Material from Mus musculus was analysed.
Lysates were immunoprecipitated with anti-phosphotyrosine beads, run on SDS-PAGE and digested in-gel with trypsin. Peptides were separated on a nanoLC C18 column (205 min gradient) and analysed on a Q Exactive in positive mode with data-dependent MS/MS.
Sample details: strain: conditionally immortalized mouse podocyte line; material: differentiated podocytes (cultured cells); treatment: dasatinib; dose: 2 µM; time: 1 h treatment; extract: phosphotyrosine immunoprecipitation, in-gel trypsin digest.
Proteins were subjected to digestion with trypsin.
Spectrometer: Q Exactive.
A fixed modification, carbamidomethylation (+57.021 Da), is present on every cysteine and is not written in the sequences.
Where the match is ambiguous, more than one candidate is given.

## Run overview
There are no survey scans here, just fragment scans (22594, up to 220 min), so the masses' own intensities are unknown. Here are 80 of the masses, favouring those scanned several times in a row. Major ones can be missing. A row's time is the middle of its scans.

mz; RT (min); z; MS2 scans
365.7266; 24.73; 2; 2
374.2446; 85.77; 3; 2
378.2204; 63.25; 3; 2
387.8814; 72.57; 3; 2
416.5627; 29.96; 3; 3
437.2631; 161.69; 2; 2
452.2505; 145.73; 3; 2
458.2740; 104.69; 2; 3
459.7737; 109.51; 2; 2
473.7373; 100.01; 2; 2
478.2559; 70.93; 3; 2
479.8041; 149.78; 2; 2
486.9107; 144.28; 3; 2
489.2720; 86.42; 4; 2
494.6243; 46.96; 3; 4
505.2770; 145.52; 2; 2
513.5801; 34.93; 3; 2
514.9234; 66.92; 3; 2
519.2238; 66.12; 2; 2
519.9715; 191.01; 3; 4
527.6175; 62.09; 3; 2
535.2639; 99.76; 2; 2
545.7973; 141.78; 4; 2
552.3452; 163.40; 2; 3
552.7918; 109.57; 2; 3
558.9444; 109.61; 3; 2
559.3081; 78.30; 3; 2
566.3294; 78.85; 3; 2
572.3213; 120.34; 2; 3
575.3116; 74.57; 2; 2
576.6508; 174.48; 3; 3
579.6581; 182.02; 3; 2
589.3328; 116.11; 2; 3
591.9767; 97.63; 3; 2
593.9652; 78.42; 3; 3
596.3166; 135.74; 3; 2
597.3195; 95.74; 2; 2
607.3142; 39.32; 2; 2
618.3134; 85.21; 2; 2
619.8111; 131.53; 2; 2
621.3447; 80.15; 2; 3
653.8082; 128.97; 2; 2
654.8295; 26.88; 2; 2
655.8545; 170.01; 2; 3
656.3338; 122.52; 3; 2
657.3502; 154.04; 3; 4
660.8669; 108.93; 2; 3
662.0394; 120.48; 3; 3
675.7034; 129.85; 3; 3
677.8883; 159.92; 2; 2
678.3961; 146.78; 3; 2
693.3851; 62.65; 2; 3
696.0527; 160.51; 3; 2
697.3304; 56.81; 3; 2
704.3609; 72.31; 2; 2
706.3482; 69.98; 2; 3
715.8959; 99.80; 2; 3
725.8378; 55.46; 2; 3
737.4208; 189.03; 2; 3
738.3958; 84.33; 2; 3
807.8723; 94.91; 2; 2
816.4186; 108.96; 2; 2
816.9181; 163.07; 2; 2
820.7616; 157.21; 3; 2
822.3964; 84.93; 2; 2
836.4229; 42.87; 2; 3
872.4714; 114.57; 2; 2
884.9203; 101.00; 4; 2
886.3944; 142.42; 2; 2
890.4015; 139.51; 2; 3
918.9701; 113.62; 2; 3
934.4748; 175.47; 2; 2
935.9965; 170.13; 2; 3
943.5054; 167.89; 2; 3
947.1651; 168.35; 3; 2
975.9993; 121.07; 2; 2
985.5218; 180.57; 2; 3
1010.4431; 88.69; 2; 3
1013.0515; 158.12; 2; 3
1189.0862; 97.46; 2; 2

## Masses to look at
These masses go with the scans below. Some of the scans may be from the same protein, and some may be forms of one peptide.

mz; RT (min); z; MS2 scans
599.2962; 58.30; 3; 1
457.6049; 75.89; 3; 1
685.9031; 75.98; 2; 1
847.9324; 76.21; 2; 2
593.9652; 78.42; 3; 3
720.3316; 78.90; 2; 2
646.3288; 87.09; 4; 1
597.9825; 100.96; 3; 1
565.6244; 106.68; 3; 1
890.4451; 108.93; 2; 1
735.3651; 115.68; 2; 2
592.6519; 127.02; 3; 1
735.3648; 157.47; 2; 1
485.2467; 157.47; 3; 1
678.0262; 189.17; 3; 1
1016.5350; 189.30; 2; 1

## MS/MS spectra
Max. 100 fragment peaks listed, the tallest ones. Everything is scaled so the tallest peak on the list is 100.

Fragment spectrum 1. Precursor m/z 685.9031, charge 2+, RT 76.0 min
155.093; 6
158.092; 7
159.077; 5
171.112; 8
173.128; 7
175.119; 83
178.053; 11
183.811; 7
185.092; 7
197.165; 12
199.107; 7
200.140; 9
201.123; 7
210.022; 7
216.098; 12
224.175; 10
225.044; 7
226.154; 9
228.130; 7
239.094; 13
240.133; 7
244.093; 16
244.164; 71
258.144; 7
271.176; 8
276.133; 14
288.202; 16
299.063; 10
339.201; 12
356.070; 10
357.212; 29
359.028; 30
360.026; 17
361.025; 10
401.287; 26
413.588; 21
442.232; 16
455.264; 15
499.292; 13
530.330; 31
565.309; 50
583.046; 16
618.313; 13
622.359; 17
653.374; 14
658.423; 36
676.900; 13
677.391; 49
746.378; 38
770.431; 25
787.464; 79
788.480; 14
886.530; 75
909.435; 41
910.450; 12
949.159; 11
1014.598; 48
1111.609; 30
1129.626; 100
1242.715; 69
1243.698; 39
Shortlist:
  KLDQVEKELLR [99%]
Marked peaks:
y1: 175.119
y2: 288.202
y3: 401.287
y4: 530.330
y5: 658.423
y6: 787.464
y7: 886.530
y8: 1014.598
y9: 1129.626
y9^2+: 565.309
y10: 1242.715
b3: 357.212
y1-NH3: 158.092
y2-NH3: 271.176
y6-NH3: 770.431
y8-NH3^2+: 499.292
y9-H2O: 1111.609
b2-H2O: 224.175
b3-H2O: 339.201
p-H2O^2+: 676.900
p-NH3^2+: 677.391
internal DQ-CO: 216.098
internal EK-H2O: 240.133
internal DQ: 244.093
internal EK: 258.144

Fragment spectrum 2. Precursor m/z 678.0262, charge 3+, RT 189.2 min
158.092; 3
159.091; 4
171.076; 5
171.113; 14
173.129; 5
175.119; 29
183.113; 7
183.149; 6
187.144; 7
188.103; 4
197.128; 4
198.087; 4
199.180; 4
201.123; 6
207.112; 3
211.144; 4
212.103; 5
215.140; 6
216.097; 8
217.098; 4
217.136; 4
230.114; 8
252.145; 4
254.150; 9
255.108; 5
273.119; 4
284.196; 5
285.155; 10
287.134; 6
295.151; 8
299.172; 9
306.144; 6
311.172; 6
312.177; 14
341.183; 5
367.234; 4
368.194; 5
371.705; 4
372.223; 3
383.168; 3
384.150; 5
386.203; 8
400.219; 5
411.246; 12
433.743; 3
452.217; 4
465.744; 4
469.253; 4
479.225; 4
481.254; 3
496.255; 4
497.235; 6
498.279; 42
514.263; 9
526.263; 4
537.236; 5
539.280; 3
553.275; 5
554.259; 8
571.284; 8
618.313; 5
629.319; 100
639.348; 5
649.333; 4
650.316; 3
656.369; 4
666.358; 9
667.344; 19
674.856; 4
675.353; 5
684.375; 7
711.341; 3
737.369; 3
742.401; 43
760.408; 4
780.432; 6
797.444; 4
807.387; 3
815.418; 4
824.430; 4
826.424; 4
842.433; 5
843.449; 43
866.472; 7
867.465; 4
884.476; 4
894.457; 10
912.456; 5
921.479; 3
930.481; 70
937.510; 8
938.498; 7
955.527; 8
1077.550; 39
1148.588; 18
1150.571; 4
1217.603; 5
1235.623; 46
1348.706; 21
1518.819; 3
Shortlist:
  LGNTQGIISAFSTIMSVHR [99%]
Marked peaks:
y1: 175.119
y2: 312.177
y3: 411.246
y4: 498.279
y5: 629.319
y6: 742.401
y6^2+: 371.705
y7: 843.449
y8: 930.481
y8^2+: 465.744
y9: 1077.550
y9^2+: 539.280
y10: 1148.588
y11: 1235.623
y11^2+: 618.313
y12: 1348.706
y12^2+: 674.856
y14: 1518.819
b2: 171.113
b3: 285.155
b4: 386.203
b5: 514.263
b6: 571.284
b8: 797.444
b9: 884.476
b10: 955.527
y1-NH3: 158.092
y2-NH3: 295.151
y4-NH3: 481.254
y7-NH3: 826.424
y11-H2O: 1217.603
y15-NH3^2+: 815.418
b4-H2O: 368.194
b5-H2O: 496.255
b5-NH3: 497.235
b6-H2O: 553.275
b6-NH3: 554.259
b7-H2O: 666.358
b7-NH3: 667.344
b8-NH3: 780.432
b9-H2O: 866.472
b9-NH3: 867.465
b10-H2O: 937.510
b10-NH3: 938.498
internal IS-CO: 173.129
internal IS-H2O: 183.113
internal TI-CO: 187.144
internal NT-CO: 188.103
internal TI-H2O: 197.128
internal NT-H2O: 198.087
internal IS: 201.123
internal TQ-H2O: 212.103
internal TI: 215.140
internal NT: 216.097
internal TQ: 230.114
internal GNT-H2O: 255.108
internal GNT: 273.119
internal GII: 284.196
internal TQG: 287.134
internal QGI: 299.172
internal SAF: 306.144
internal TQGI: 400.219
y12^2+ isotope: 675.353

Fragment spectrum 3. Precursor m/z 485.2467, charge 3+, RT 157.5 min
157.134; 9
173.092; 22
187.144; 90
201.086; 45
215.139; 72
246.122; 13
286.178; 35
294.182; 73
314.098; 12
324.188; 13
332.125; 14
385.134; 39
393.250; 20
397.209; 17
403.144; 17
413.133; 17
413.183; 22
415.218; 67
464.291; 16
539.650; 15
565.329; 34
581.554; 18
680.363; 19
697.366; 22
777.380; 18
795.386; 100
Shortlist:
  TLAEMIDDTAVFK [99%]
Marked peaks:
y2: 294.182
y3: 393.250
y4: 464.291
y5: 565.329
y6: 680.363
y7: 795.386
b2: 215.139
b3: 286.178
b4: 415.218
y7-H2O: 777.380
b4-H2O: 397.209
a2: 187.144
internal TA: 173.092
internal AE: 201.086
internal AEM: 332.125
internal DDTA: 403.144

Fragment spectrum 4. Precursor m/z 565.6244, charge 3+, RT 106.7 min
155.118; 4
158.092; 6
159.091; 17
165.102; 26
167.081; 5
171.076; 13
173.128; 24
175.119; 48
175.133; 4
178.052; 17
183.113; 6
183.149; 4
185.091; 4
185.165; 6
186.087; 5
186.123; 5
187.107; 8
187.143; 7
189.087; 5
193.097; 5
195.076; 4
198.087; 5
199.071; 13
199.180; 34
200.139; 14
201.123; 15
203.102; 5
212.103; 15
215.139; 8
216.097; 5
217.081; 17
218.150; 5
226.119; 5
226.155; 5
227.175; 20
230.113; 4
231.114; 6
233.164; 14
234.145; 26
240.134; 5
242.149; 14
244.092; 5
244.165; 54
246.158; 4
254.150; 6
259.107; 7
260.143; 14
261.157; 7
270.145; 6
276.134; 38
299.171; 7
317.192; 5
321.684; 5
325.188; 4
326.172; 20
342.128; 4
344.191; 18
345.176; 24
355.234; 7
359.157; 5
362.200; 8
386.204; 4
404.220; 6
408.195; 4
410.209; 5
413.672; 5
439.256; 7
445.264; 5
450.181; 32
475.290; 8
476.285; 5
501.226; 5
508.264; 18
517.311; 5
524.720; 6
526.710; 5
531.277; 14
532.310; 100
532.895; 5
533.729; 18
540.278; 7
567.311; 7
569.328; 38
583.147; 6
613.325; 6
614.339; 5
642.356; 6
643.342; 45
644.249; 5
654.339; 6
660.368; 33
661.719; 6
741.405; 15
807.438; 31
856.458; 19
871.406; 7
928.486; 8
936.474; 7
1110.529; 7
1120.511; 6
Shortlist:
  LLQTESSEFQGLQSK [99%]
Marked peaks:
y2: 234.145
y3: 362.200
y4: 475.290
y5: 532.310
y6: 660.368
y7: 807.438
y7^2+: 404.220
y8: 936.474
y10: 1110.529
b2: 227.175
b3: 355.234
y3-H2O: 344.191
y3-NH3: 345.176
y6-H2O: 642.356
y6-NH3: 643.342
y6-H2O^2+: 321.684
b4-NH3: 439.256
b5-H2O: 567.311
b6-H2O: 654.339
b8-NH3: 871.406
a2: 199.180
internal QGL: 299.171
internal QTE: 359.157
internal GLQS: 386.204

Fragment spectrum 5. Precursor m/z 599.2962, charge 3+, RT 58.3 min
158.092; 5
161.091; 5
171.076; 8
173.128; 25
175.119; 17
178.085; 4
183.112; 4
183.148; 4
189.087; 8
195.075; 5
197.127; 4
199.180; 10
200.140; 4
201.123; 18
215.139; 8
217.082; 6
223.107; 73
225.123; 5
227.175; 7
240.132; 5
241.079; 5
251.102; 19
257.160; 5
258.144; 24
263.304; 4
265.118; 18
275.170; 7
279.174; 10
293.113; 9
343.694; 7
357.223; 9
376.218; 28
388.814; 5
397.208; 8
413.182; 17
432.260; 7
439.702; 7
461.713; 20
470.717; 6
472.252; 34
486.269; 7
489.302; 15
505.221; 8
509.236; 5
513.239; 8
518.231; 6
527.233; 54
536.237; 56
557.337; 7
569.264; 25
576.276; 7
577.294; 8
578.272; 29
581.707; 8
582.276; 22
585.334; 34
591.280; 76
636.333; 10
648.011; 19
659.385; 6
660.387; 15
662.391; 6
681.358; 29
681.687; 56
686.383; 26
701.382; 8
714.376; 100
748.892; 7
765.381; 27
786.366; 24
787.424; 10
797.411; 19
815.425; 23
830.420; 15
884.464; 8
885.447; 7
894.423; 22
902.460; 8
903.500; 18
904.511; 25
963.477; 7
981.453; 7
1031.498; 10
Shortlist:
  SIRDIETSEEM[Oxidation]LTQK [99%]
Marked peaks:
y2: 275.170
y3: 376.218
y4: 489.302
y5: 636.333
y6: 765.381
y7: 894.423
y8: 981.453
b2: 201.123
b3: 357.223
b4: 472.252
b5: 585.334
b6: 714.376
b7: 815.425
b8: 902.460
b9: 1031.498
y2-H2O: 257.160
y2-NH3: 258.144
y6-CH4SO: 701.382
y7-CH4SO: 830.420
b2-H2O: 183.112
b7-H2O: 797.411
a2: 173.128
a5: 557.337
a6: 686.383
a7: 787.424

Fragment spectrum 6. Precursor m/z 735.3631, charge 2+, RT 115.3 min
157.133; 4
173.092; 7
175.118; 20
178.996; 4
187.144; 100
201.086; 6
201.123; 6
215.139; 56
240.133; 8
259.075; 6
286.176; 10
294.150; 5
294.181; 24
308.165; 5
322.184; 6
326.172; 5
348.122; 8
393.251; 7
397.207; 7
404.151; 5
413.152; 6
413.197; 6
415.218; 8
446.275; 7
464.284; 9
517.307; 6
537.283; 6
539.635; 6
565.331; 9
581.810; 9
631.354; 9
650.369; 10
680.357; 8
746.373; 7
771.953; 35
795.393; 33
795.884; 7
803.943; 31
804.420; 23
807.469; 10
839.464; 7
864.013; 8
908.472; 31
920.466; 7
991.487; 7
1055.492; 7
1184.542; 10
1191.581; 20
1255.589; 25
Compared with scan 3, the neutral mass is about 15.99 Da heavier. Recurring here: that scan's b3, b4, y2, y3, y4, y5, y6 and y7.
Shortlist:
  TLAEM[Oxidation]IDDTAVFK [99%]
Marked peaks:
y2: 294.181
y3: 393.251
y4: 464.284
y5: 565.331
y6: 680.357
y7: 795.393
y8: 908.472
y9: 1055.492
y10: 1184.542
y11: 1255.589
b2: 215.139
b3: 286.176
b4: 415.218
y4-H2O: 446.275
y11-CH4SO: 1191.581
b4-H2O: 397.207
a2: 187.144
internal TA: 173.092
internal AE: 201.086
internal AEM[Oxidation]: 348.122

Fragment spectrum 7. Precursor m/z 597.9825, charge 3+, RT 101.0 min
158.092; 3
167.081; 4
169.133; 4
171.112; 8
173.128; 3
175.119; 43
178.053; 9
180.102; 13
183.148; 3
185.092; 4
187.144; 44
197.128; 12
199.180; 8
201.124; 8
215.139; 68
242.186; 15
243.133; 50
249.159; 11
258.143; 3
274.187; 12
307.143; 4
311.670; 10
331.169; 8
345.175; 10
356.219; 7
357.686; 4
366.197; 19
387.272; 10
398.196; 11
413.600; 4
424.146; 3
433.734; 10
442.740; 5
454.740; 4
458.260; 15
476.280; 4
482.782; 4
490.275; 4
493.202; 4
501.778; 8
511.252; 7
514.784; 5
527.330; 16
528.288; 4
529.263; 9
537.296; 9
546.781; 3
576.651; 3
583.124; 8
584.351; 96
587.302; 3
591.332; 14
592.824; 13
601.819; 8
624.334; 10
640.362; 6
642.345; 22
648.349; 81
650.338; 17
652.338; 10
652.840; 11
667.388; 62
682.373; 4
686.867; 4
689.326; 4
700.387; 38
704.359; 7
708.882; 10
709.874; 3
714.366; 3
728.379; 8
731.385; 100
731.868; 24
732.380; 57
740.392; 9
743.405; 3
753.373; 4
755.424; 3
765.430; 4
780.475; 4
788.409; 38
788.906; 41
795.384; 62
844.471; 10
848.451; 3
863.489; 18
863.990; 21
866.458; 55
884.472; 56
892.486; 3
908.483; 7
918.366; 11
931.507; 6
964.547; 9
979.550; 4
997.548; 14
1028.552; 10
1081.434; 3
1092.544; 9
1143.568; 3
Shortlist:
  LEIKTDPSIM[Oxidation]GGM[Oxidation]IVR [99%]
Marked peaks:
y1: 175.119
y2: 274.187
y3: 387.272
y5: 591.332
y6: 648.349
y7: 795.384
y7^2+: 398.196
y8^2+: 454.740
y10: 1092.544
y10^2+: 546.781
b2: 243.133
b3: 356.219
b6: 700.387
b8: 884.472
b8^2+: 442.740
b9: 997.548
y1-NH3: 158.092
y5-CH4SO: 527.330
y6-CH4SO: 584.351
y7-CH4SO: 731.385
y7-CH4SO^2+: 366.197
y8-CH4SO: 844.471
y9-CH4SO: 931.507
y10-CH4SO: 1028.552
y10-CH4SO^2+: 514.784
b6-H2O: 682.373
b8-H2O: 866.458
b8-H2O^2+: 433.734
b9-H2O: 979.550
b9-H2O^2+: 490.275
a2: 215.139
p-CH4SO^3+: 576.651
internal KTD: 345.175
internal IKTD: 458.260

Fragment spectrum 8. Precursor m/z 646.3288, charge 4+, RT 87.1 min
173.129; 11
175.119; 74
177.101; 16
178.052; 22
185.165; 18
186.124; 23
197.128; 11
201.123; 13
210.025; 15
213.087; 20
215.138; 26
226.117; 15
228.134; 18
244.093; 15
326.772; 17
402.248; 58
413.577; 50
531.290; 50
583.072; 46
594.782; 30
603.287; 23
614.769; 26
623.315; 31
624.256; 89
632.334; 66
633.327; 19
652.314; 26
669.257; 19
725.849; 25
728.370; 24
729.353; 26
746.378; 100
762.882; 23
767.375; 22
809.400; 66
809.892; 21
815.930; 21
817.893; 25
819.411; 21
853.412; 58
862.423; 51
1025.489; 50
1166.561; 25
Shortlist:
  DQQQRPLYHHFTTAINTENIR [99%]
Marked peaks:
y1: 175.119
y3: 402.248
y4: 531.290
y5: 632.334
y6: 746.378
b2: 244.093
b9: 1166.561
b10^2+: 652.314
b11^2+: 725.849
b14^2+: 862.423
y6-H2O: 728.370
y6-NH3: 729.353
b12-H2O^2+: 767.375
b13-H2O^2+: 817.893
b14-H2O^2+: 853.412
internal IN: 228.134

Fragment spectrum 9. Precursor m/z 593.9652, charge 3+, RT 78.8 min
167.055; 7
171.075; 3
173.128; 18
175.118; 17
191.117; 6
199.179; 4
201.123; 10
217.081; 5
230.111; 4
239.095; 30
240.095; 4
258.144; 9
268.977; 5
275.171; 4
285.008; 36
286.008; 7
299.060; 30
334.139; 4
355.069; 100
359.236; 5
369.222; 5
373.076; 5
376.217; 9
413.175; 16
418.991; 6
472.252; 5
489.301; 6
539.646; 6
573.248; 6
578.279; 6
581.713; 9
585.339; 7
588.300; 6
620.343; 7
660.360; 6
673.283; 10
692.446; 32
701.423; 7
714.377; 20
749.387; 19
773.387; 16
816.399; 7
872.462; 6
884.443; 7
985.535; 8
Compared with scan 5, this peptide measures about 15.99 Da lighter. Recurring here: that scan's b2, b4, b5, b6, y2, y3 and y4. Shifted by that mass: that scan's y5 to 620.343, y6 to 749.387.
Shortlist:
  SIRDIETSEEMLTQK [99%]
Marked peaks:
y2: 275.171
y3: 376.217
y4: 489.301
y5: 620.343
y6: 749.387
b2: 201.123
b4: 472.252
b5: 585.339
b6: 714.377
y2-NH3: 258.144
b8-H2O: 884.443
a2: 173.128

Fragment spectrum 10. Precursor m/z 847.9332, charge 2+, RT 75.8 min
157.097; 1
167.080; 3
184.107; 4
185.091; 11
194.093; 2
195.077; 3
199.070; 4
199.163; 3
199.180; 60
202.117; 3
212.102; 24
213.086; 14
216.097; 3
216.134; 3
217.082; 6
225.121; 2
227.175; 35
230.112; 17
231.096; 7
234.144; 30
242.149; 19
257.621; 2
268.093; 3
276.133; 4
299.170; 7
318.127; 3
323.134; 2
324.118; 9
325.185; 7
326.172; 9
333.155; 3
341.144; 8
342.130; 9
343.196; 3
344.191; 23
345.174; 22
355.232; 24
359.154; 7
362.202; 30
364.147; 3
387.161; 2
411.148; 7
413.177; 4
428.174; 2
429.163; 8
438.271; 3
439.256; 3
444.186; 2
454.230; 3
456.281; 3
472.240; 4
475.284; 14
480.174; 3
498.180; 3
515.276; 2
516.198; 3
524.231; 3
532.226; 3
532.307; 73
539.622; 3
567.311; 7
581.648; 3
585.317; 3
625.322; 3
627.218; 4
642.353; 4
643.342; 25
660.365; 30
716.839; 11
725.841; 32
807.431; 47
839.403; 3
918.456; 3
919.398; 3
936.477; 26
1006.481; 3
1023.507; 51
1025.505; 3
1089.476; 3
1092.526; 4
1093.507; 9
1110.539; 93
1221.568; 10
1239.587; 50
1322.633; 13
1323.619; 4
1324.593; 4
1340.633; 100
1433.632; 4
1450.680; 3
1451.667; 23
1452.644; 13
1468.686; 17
Same neutral mass as scan 4, in a different charge state, but 31 min earlier. Recurring here: that scan's y2, y3, y4, y5, y6, y7, y8 and y10.
Shortlist:
  LLQTESSEFQGLQSK [99%]
Marked peaks:
y2: 234.144
y3: 362.202
y4: 475.284
y5: 532.307
y6: 660.365
y7: 807.431
y8: 936.477
y9: 1023.507
y10: 1110.539
y11: 1239.587
y12: 1340.633
y13: 1468.686
b2: 227.175
b3: 355.232
b4: 456.281
b5: 585.317
y2-H2O: 216.134
y3-H2O: 344.191
y3-NH3: 345.174
y5-NH3: 515.276
y6-H2O: 642.353
y6-NH3: 643.342
y8-H2O: 918.456
y9-NH3: 1006.481
y10-H2O: 1092.526
y10-NH3: 1093.507
y11-H2O: 1221.568
y13-H2O: 1450.680
y13-NH3: 1451.667
y13-H2O^2+: 725.841
b4-H2O: 438.271
b4-NH3: 439.256
b5-H2O: 567.311
a2: 199.180
internal ES-H2O: 199.070
internal QT-CO: 202.117
internal QT-H2O: 212.102
internal TE-H2O: 213.086
internal QS: 216.097
internal ES: 217.082
internal QT: 230.112
internal TE: 231.096
internal LQ: 242.149
internal FQ: 276.133
internal QGL: 299.170
internal TES: 318.127
internal LQT-H2O: 325.185
internal FQG: 333.155
internal QTE-H2O: 341.144
internal LQT: 343.196
internal QTE: 359.154
internal SEF: 364.147
internal LQTE: 472.240

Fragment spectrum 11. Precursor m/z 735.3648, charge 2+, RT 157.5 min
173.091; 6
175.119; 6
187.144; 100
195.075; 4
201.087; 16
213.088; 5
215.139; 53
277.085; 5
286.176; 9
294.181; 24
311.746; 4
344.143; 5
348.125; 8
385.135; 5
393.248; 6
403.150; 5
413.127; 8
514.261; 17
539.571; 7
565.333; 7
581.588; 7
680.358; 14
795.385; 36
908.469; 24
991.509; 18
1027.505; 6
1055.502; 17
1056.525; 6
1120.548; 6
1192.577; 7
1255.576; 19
Same precursor as scan 6, but 42 min later. Recurring here: scan 6's y2, y3, y5, y6, y7, y8, y9 and y11.
Shortlist:
  TLAEM[Oxidation]IDDTAVFK [99%]
Marked peaks:
y2: 294.181
y3: 393.248
y5: 565.333
y6: 680.358
y7: 795.385
y8: 908.469
y9: 1055.502
y11: 1255.576
b2: 215.139
b3: 286.176
y9-CH4SO: 991.509
y10-CH4SO: 1120.548
a2: 187.144
internal TA: 173.091
internal AE: 201.087
internal EM[Oxidation]: 277.085
internal IDD: 344.143

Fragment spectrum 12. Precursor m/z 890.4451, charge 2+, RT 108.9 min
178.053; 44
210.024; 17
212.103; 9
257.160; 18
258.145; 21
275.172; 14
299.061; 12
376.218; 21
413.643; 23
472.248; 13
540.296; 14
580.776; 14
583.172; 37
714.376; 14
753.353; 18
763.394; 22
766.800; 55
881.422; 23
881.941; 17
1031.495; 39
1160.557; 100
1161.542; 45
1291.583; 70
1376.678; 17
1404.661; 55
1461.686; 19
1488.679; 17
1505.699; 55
Same neutral mass as scan 9, in a different charge state, but 30 min later. The peaks in common include that scan's b4, b6, y2 and y3.
Shortlist:
  SIRDIETSEEMLTQK [99%]
Marked peaks:
y2: 275.172
y3: 376.218
b4: 472.248
b6: 714.376
b9: 1031.495
b10: 1160.557
b10^2+: 580.776
b11: 1291.583
b12: 1404.661
b13: 1505.699
b13^2+: 753.353
y2-H2O: 257.160
y2-NH3: 258.145
b13-NH3: 1488.679
p-H2O^2+: 881.422
p-NH3^2+: 881.941

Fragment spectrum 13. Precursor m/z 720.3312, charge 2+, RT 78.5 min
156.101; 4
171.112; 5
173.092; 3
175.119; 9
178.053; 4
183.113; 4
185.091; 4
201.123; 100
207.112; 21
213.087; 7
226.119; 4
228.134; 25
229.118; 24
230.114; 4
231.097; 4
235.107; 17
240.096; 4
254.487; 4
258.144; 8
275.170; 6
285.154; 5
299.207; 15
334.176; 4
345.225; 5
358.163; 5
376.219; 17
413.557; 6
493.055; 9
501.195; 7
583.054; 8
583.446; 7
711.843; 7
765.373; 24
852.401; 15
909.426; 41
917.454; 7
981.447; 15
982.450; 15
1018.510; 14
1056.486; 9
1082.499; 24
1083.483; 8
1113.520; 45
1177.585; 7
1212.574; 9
Against scan 5, this peptide measures about 356.22 Da lighter. The peaks in common include that scan's y2, y3, y6 and y8. Shifted by that mass: that scan's b5 to 229.118 (b2 here), b6 to 358.163 (b3 here).
Shortlist:
  DIETSEEM[Oxidation]LTQK [99%]
Marked peaks:
y2: 275.170
y3: 376.219
y6: 765.373
y8: 981.447
y9: 1082.499
b2: 229.118
b3: 358.163
y2-NH3: 258.144
y8-CH4SO: 917.454
a2: 201.123
y8 isotope: 982.450

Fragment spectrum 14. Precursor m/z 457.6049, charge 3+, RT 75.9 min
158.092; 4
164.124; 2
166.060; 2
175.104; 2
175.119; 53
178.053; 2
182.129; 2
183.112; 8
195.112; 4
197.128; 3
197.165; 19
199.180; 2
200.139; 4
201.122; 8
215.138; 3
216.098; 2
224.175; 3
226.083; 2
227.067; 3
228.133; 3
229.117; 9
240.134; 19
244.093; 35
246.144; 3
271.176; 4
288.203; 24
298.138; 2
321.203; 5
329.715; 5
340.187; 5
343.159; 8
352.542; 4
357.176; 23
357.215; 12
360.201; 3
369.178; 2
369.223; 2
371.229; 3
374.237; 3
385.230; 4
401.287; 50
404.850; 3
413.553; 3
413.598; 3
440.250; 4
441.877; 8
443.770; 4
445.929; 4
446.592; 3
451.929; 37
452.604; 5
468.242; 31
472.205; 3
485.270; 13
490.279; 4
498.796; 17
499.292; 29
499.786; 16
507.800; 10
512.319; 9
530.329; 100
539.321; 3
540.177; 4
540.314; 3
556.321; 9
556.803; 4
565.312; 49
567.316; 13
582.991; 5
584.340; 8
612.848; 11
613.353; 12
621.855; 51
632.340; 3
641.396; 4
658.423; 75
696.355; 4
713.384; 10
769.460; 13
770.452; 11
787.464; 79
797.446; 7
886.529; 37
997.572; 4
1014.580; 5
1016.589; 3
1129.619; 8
Same neutral mass as scan 1, in a different charge state and at about the same time. Recurring here: that scan's y2, y3, y4, y5, y6, y7, y9 and y9^2+.
Shortlist:
  KLDQVEKELLR [99%]
Marked peaks:
y1: 175.119
y2: 288.203
y3: 401.287
y4: 530.329
y5: 658.423
y5^2+: 329.715
y6: 787.464
y7: 886.529
y7^2+: 443.770
y8^2+: 507.800
y9: 1129.619
y9^2+: 565.312
y10^2+: 621.855
b3: 357.215
b4: 485.270
b5: 584.340
b6: 713.384
y1-NH3: 158.092
y2-NH3: 271.176
y4-H2O: 512.319
y5-NH3: 641.396
y5-NH3^2+: 321.203
y6-H2O: 769.460
y6-H2O^2+: 385.230
y8-NH3: 997.572
y8-H2O^2+: 498.796
y8-NH3^2+: 499.292
y9-NH3^2+: 556.803
y10-H2O^2+: 612.848
b2-H2O: 224.175
b3-NH3: 340.187
b4-NH3: 468.242
b5-NH3: 567.316
b6-NH3: 696.355
p-NH3^3+: 451.929
internal QV-CO: 200.139
internal LD-CO: 201.122
internal DQ-CO: 216.098
internal QV: 228.133
internal LD: 229.117
internal DQ: 244.093
internal DQV: 343.159
internal LDQ: 357.176
internal KEL: 371.229
internal DQVE: 472.205
y10-H2O^2+ isotope: 613.353

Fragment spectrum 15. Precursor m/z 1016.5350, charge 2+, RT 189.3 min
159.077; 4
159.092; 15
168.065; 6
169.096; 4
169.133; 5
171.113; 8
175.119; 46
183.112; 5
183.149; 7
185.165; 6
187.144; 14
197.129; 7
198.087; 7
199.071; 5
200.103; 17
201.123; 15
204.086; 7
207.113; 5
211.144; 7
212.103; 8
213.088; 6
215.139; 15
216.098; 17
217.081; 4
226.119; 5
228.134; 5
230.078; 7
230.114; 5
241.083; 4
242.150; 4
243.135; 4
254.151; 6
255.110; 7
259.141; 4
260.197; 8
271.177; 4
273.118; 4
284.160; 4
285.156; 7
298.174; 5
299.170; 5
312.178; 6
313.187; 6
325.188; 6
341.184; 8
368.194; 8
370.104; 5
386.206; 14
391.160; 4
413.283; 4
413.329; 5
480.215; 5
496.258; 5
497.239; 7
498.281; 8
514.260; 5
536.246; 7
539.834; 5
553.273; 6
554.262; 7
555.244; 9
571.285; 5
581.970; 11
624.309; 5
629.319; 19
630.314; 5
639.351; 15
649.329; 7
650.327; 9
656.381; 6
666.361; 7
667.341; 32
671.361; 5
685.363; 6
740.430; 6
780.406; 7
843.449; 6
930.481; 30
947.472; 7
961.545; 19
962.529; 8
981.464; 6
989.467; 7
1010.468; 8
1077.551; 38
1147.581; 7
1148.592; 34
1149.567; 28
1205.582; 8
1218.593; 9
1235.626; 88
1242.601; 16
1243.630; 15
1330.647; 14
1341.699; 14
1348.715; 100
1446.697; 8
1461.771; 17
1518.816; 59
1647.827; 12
Same neutral mass as scan 2, in a different charge state and at about the same time. The peaks in common include that scan's y5, y7, y8, y9, y10, y11, y12 and y14.
Shortlist:
  LGNTQGIISAFSTIMSVHR [99%]
Marked peaks:
y1: 175.119
y2: 312.178
y4: 498.281
y5: 629.319
y7: 843.449
y8: 930.481
y9: 1077.551
y10: 1148.592
y11: 1235.626
y12: 1348.715
y13: 1461.771
y14: 1518.816
b2: 171.113
b3: 285.156
b4: 386.206
b5: 514.260
b6: 571.285
y11-NH3: 1218.593
b4-H2O: 368.194
b5-H2O: 496.258
b5-NH3: 497.239
b6-H2O: 553.273
b6-NH3: 554.262
b7-H2O: 666.361
b7-NH3: 667.341
internal SA: 159.077
internal IS-H2O: 183.112
internal TI-CO: 187.144
internal TI-H2O: 197.129
internal NT-H2O: 198.087
internal IS: 201.123
internal TQ-H2O: 212.103
internal TI: 215.139
internal NT: 216.098
internal TQ: 230.114
internal GNT-H2O: 255.110
internal GNT: 273.118
internal QGI: 299.170

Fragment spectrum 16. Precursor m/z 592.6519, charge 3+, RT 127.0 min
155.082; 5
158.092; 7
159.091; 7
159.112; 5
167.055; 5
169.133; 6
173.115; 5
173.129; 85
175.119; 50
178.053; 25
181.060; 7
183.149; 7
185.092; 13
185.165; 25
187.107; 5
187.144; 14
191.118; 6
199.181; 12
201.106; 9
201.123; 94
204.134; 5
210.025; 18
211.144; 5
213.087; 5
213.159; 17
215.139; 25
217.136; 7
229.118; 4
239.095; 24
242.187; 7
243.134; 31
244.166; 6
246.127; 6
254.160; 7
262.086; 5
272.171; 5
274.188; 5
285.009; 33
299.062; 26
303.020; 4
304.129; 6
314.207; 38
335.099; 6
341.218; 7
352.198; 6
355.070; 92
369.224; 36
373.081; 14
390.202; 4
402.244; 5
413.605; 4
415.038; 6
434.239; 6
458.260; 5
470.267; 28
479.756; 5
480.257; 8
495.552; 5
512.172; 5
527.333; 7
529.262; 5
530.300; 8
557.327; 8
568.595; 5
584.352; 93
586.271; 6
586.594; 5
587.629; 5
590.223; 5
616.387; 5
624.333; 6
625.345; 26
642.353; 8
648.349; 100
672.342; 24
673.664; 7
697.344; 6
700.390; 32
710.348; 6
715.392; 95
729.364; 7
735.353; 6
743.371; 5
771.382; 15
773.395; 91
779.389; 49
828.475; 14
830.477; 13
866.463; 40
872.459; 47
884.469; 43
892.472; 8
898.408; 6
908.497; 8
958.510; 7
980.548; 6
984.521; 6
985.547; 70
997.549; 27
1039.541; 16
Against scan 7, the neutral mass is about 15.99 Da lighter. Shared peaks include that scan's b2, b6, b8, b9, y1, y2 and y6. Moved by the same mass, divided by the ion's charge: that scan's y7 to 779.389, y7^2+ to 390.202.
Shortlist:
  LEIKTDPSIMGGM[Oxidation]IVR [90%]
Marked peaks:
y1: 175.119
y2: 274.188
y6: 648.349
y7: 779.389
y7^2+: 390.202
y8: 892.472
b2: 243.134
b6: 700.390
b8: 884.469
b9: 997.549
y1-NH3: 158.092
y5-CH4SO: 527.333
y6-CH4SO: 584.352
y7-CH4SO: 715.392
y8-CH4SO: 828.475
b8-H2O: 866.463
b14-NH3^2+: 743.371
a2: 215.139
internal GGM[Oxidation]: 262.086
internal IKTD: 458.260

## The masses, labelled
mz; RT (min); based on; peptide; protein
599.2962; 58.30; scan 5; SIRDIETSEEM[Oxidation]LTQK; Ikbip
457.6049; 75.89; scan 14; KLDQVEKELLR; Atp5po
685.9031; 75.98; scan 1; KLDQVEKELLR; Atp5po
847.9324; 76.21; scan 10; LLQTESSEFQGLQSK; Ikbip
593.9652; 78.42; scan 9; SIRDIETSEEMLTQK; Ikbip
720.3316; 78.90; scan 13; DIETSEEM[Oxidation]LTQK; Ikbip
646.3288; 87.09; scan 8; DQQQRPLYHHFTTAINTENIR; Gna13
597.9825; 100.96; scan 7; LEIKTDPSIM[Oxidation]GGM[Oxidation]IVR; Atp5po
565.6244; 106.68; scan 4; LLQTESSEFQGLQSK; Ikbip
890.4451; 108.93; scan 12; SIRDIETSEEMLTQK; Ikbip
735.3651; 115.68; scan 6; TLAEM[Oxidation]IDDTAVFK; Ikbip
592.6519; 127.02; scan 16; LEIKTDPSIMGGM[Oxidation]IVR; Atp5po
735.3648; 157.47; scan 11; TLAEM[Oxidation]IDDTAVFK; Ikbip
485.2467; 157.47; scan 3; TLAEMIDDTAVFK; Ikbip
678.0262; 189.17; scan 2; LGNTQGIISAFSTIMSVHR; Atp5po
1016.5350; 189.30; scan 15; LGNTQGIISAFSTIMSVHR; Atp5po

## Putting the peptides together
- Scans 1, 2, 7, 14, 15 and 16: 3 peptides of ATP synthase peripheral stalk subunit OSCP, mitochondrial (Atp5po, Q9DB20). These scans cover residues 54-64, 118-136 and 173-188 of its 213 residues.
- Scans 3, 4, 5, 6, 9, 10, 11, 12 and 13: 4 peptides of Inhibitor of nuclear factor kappa-B kinase-interacting protein (Ikbip, Q9DBZ1). These scans cover residues 75-89, 127-141 and 159-171 of its 373 residues.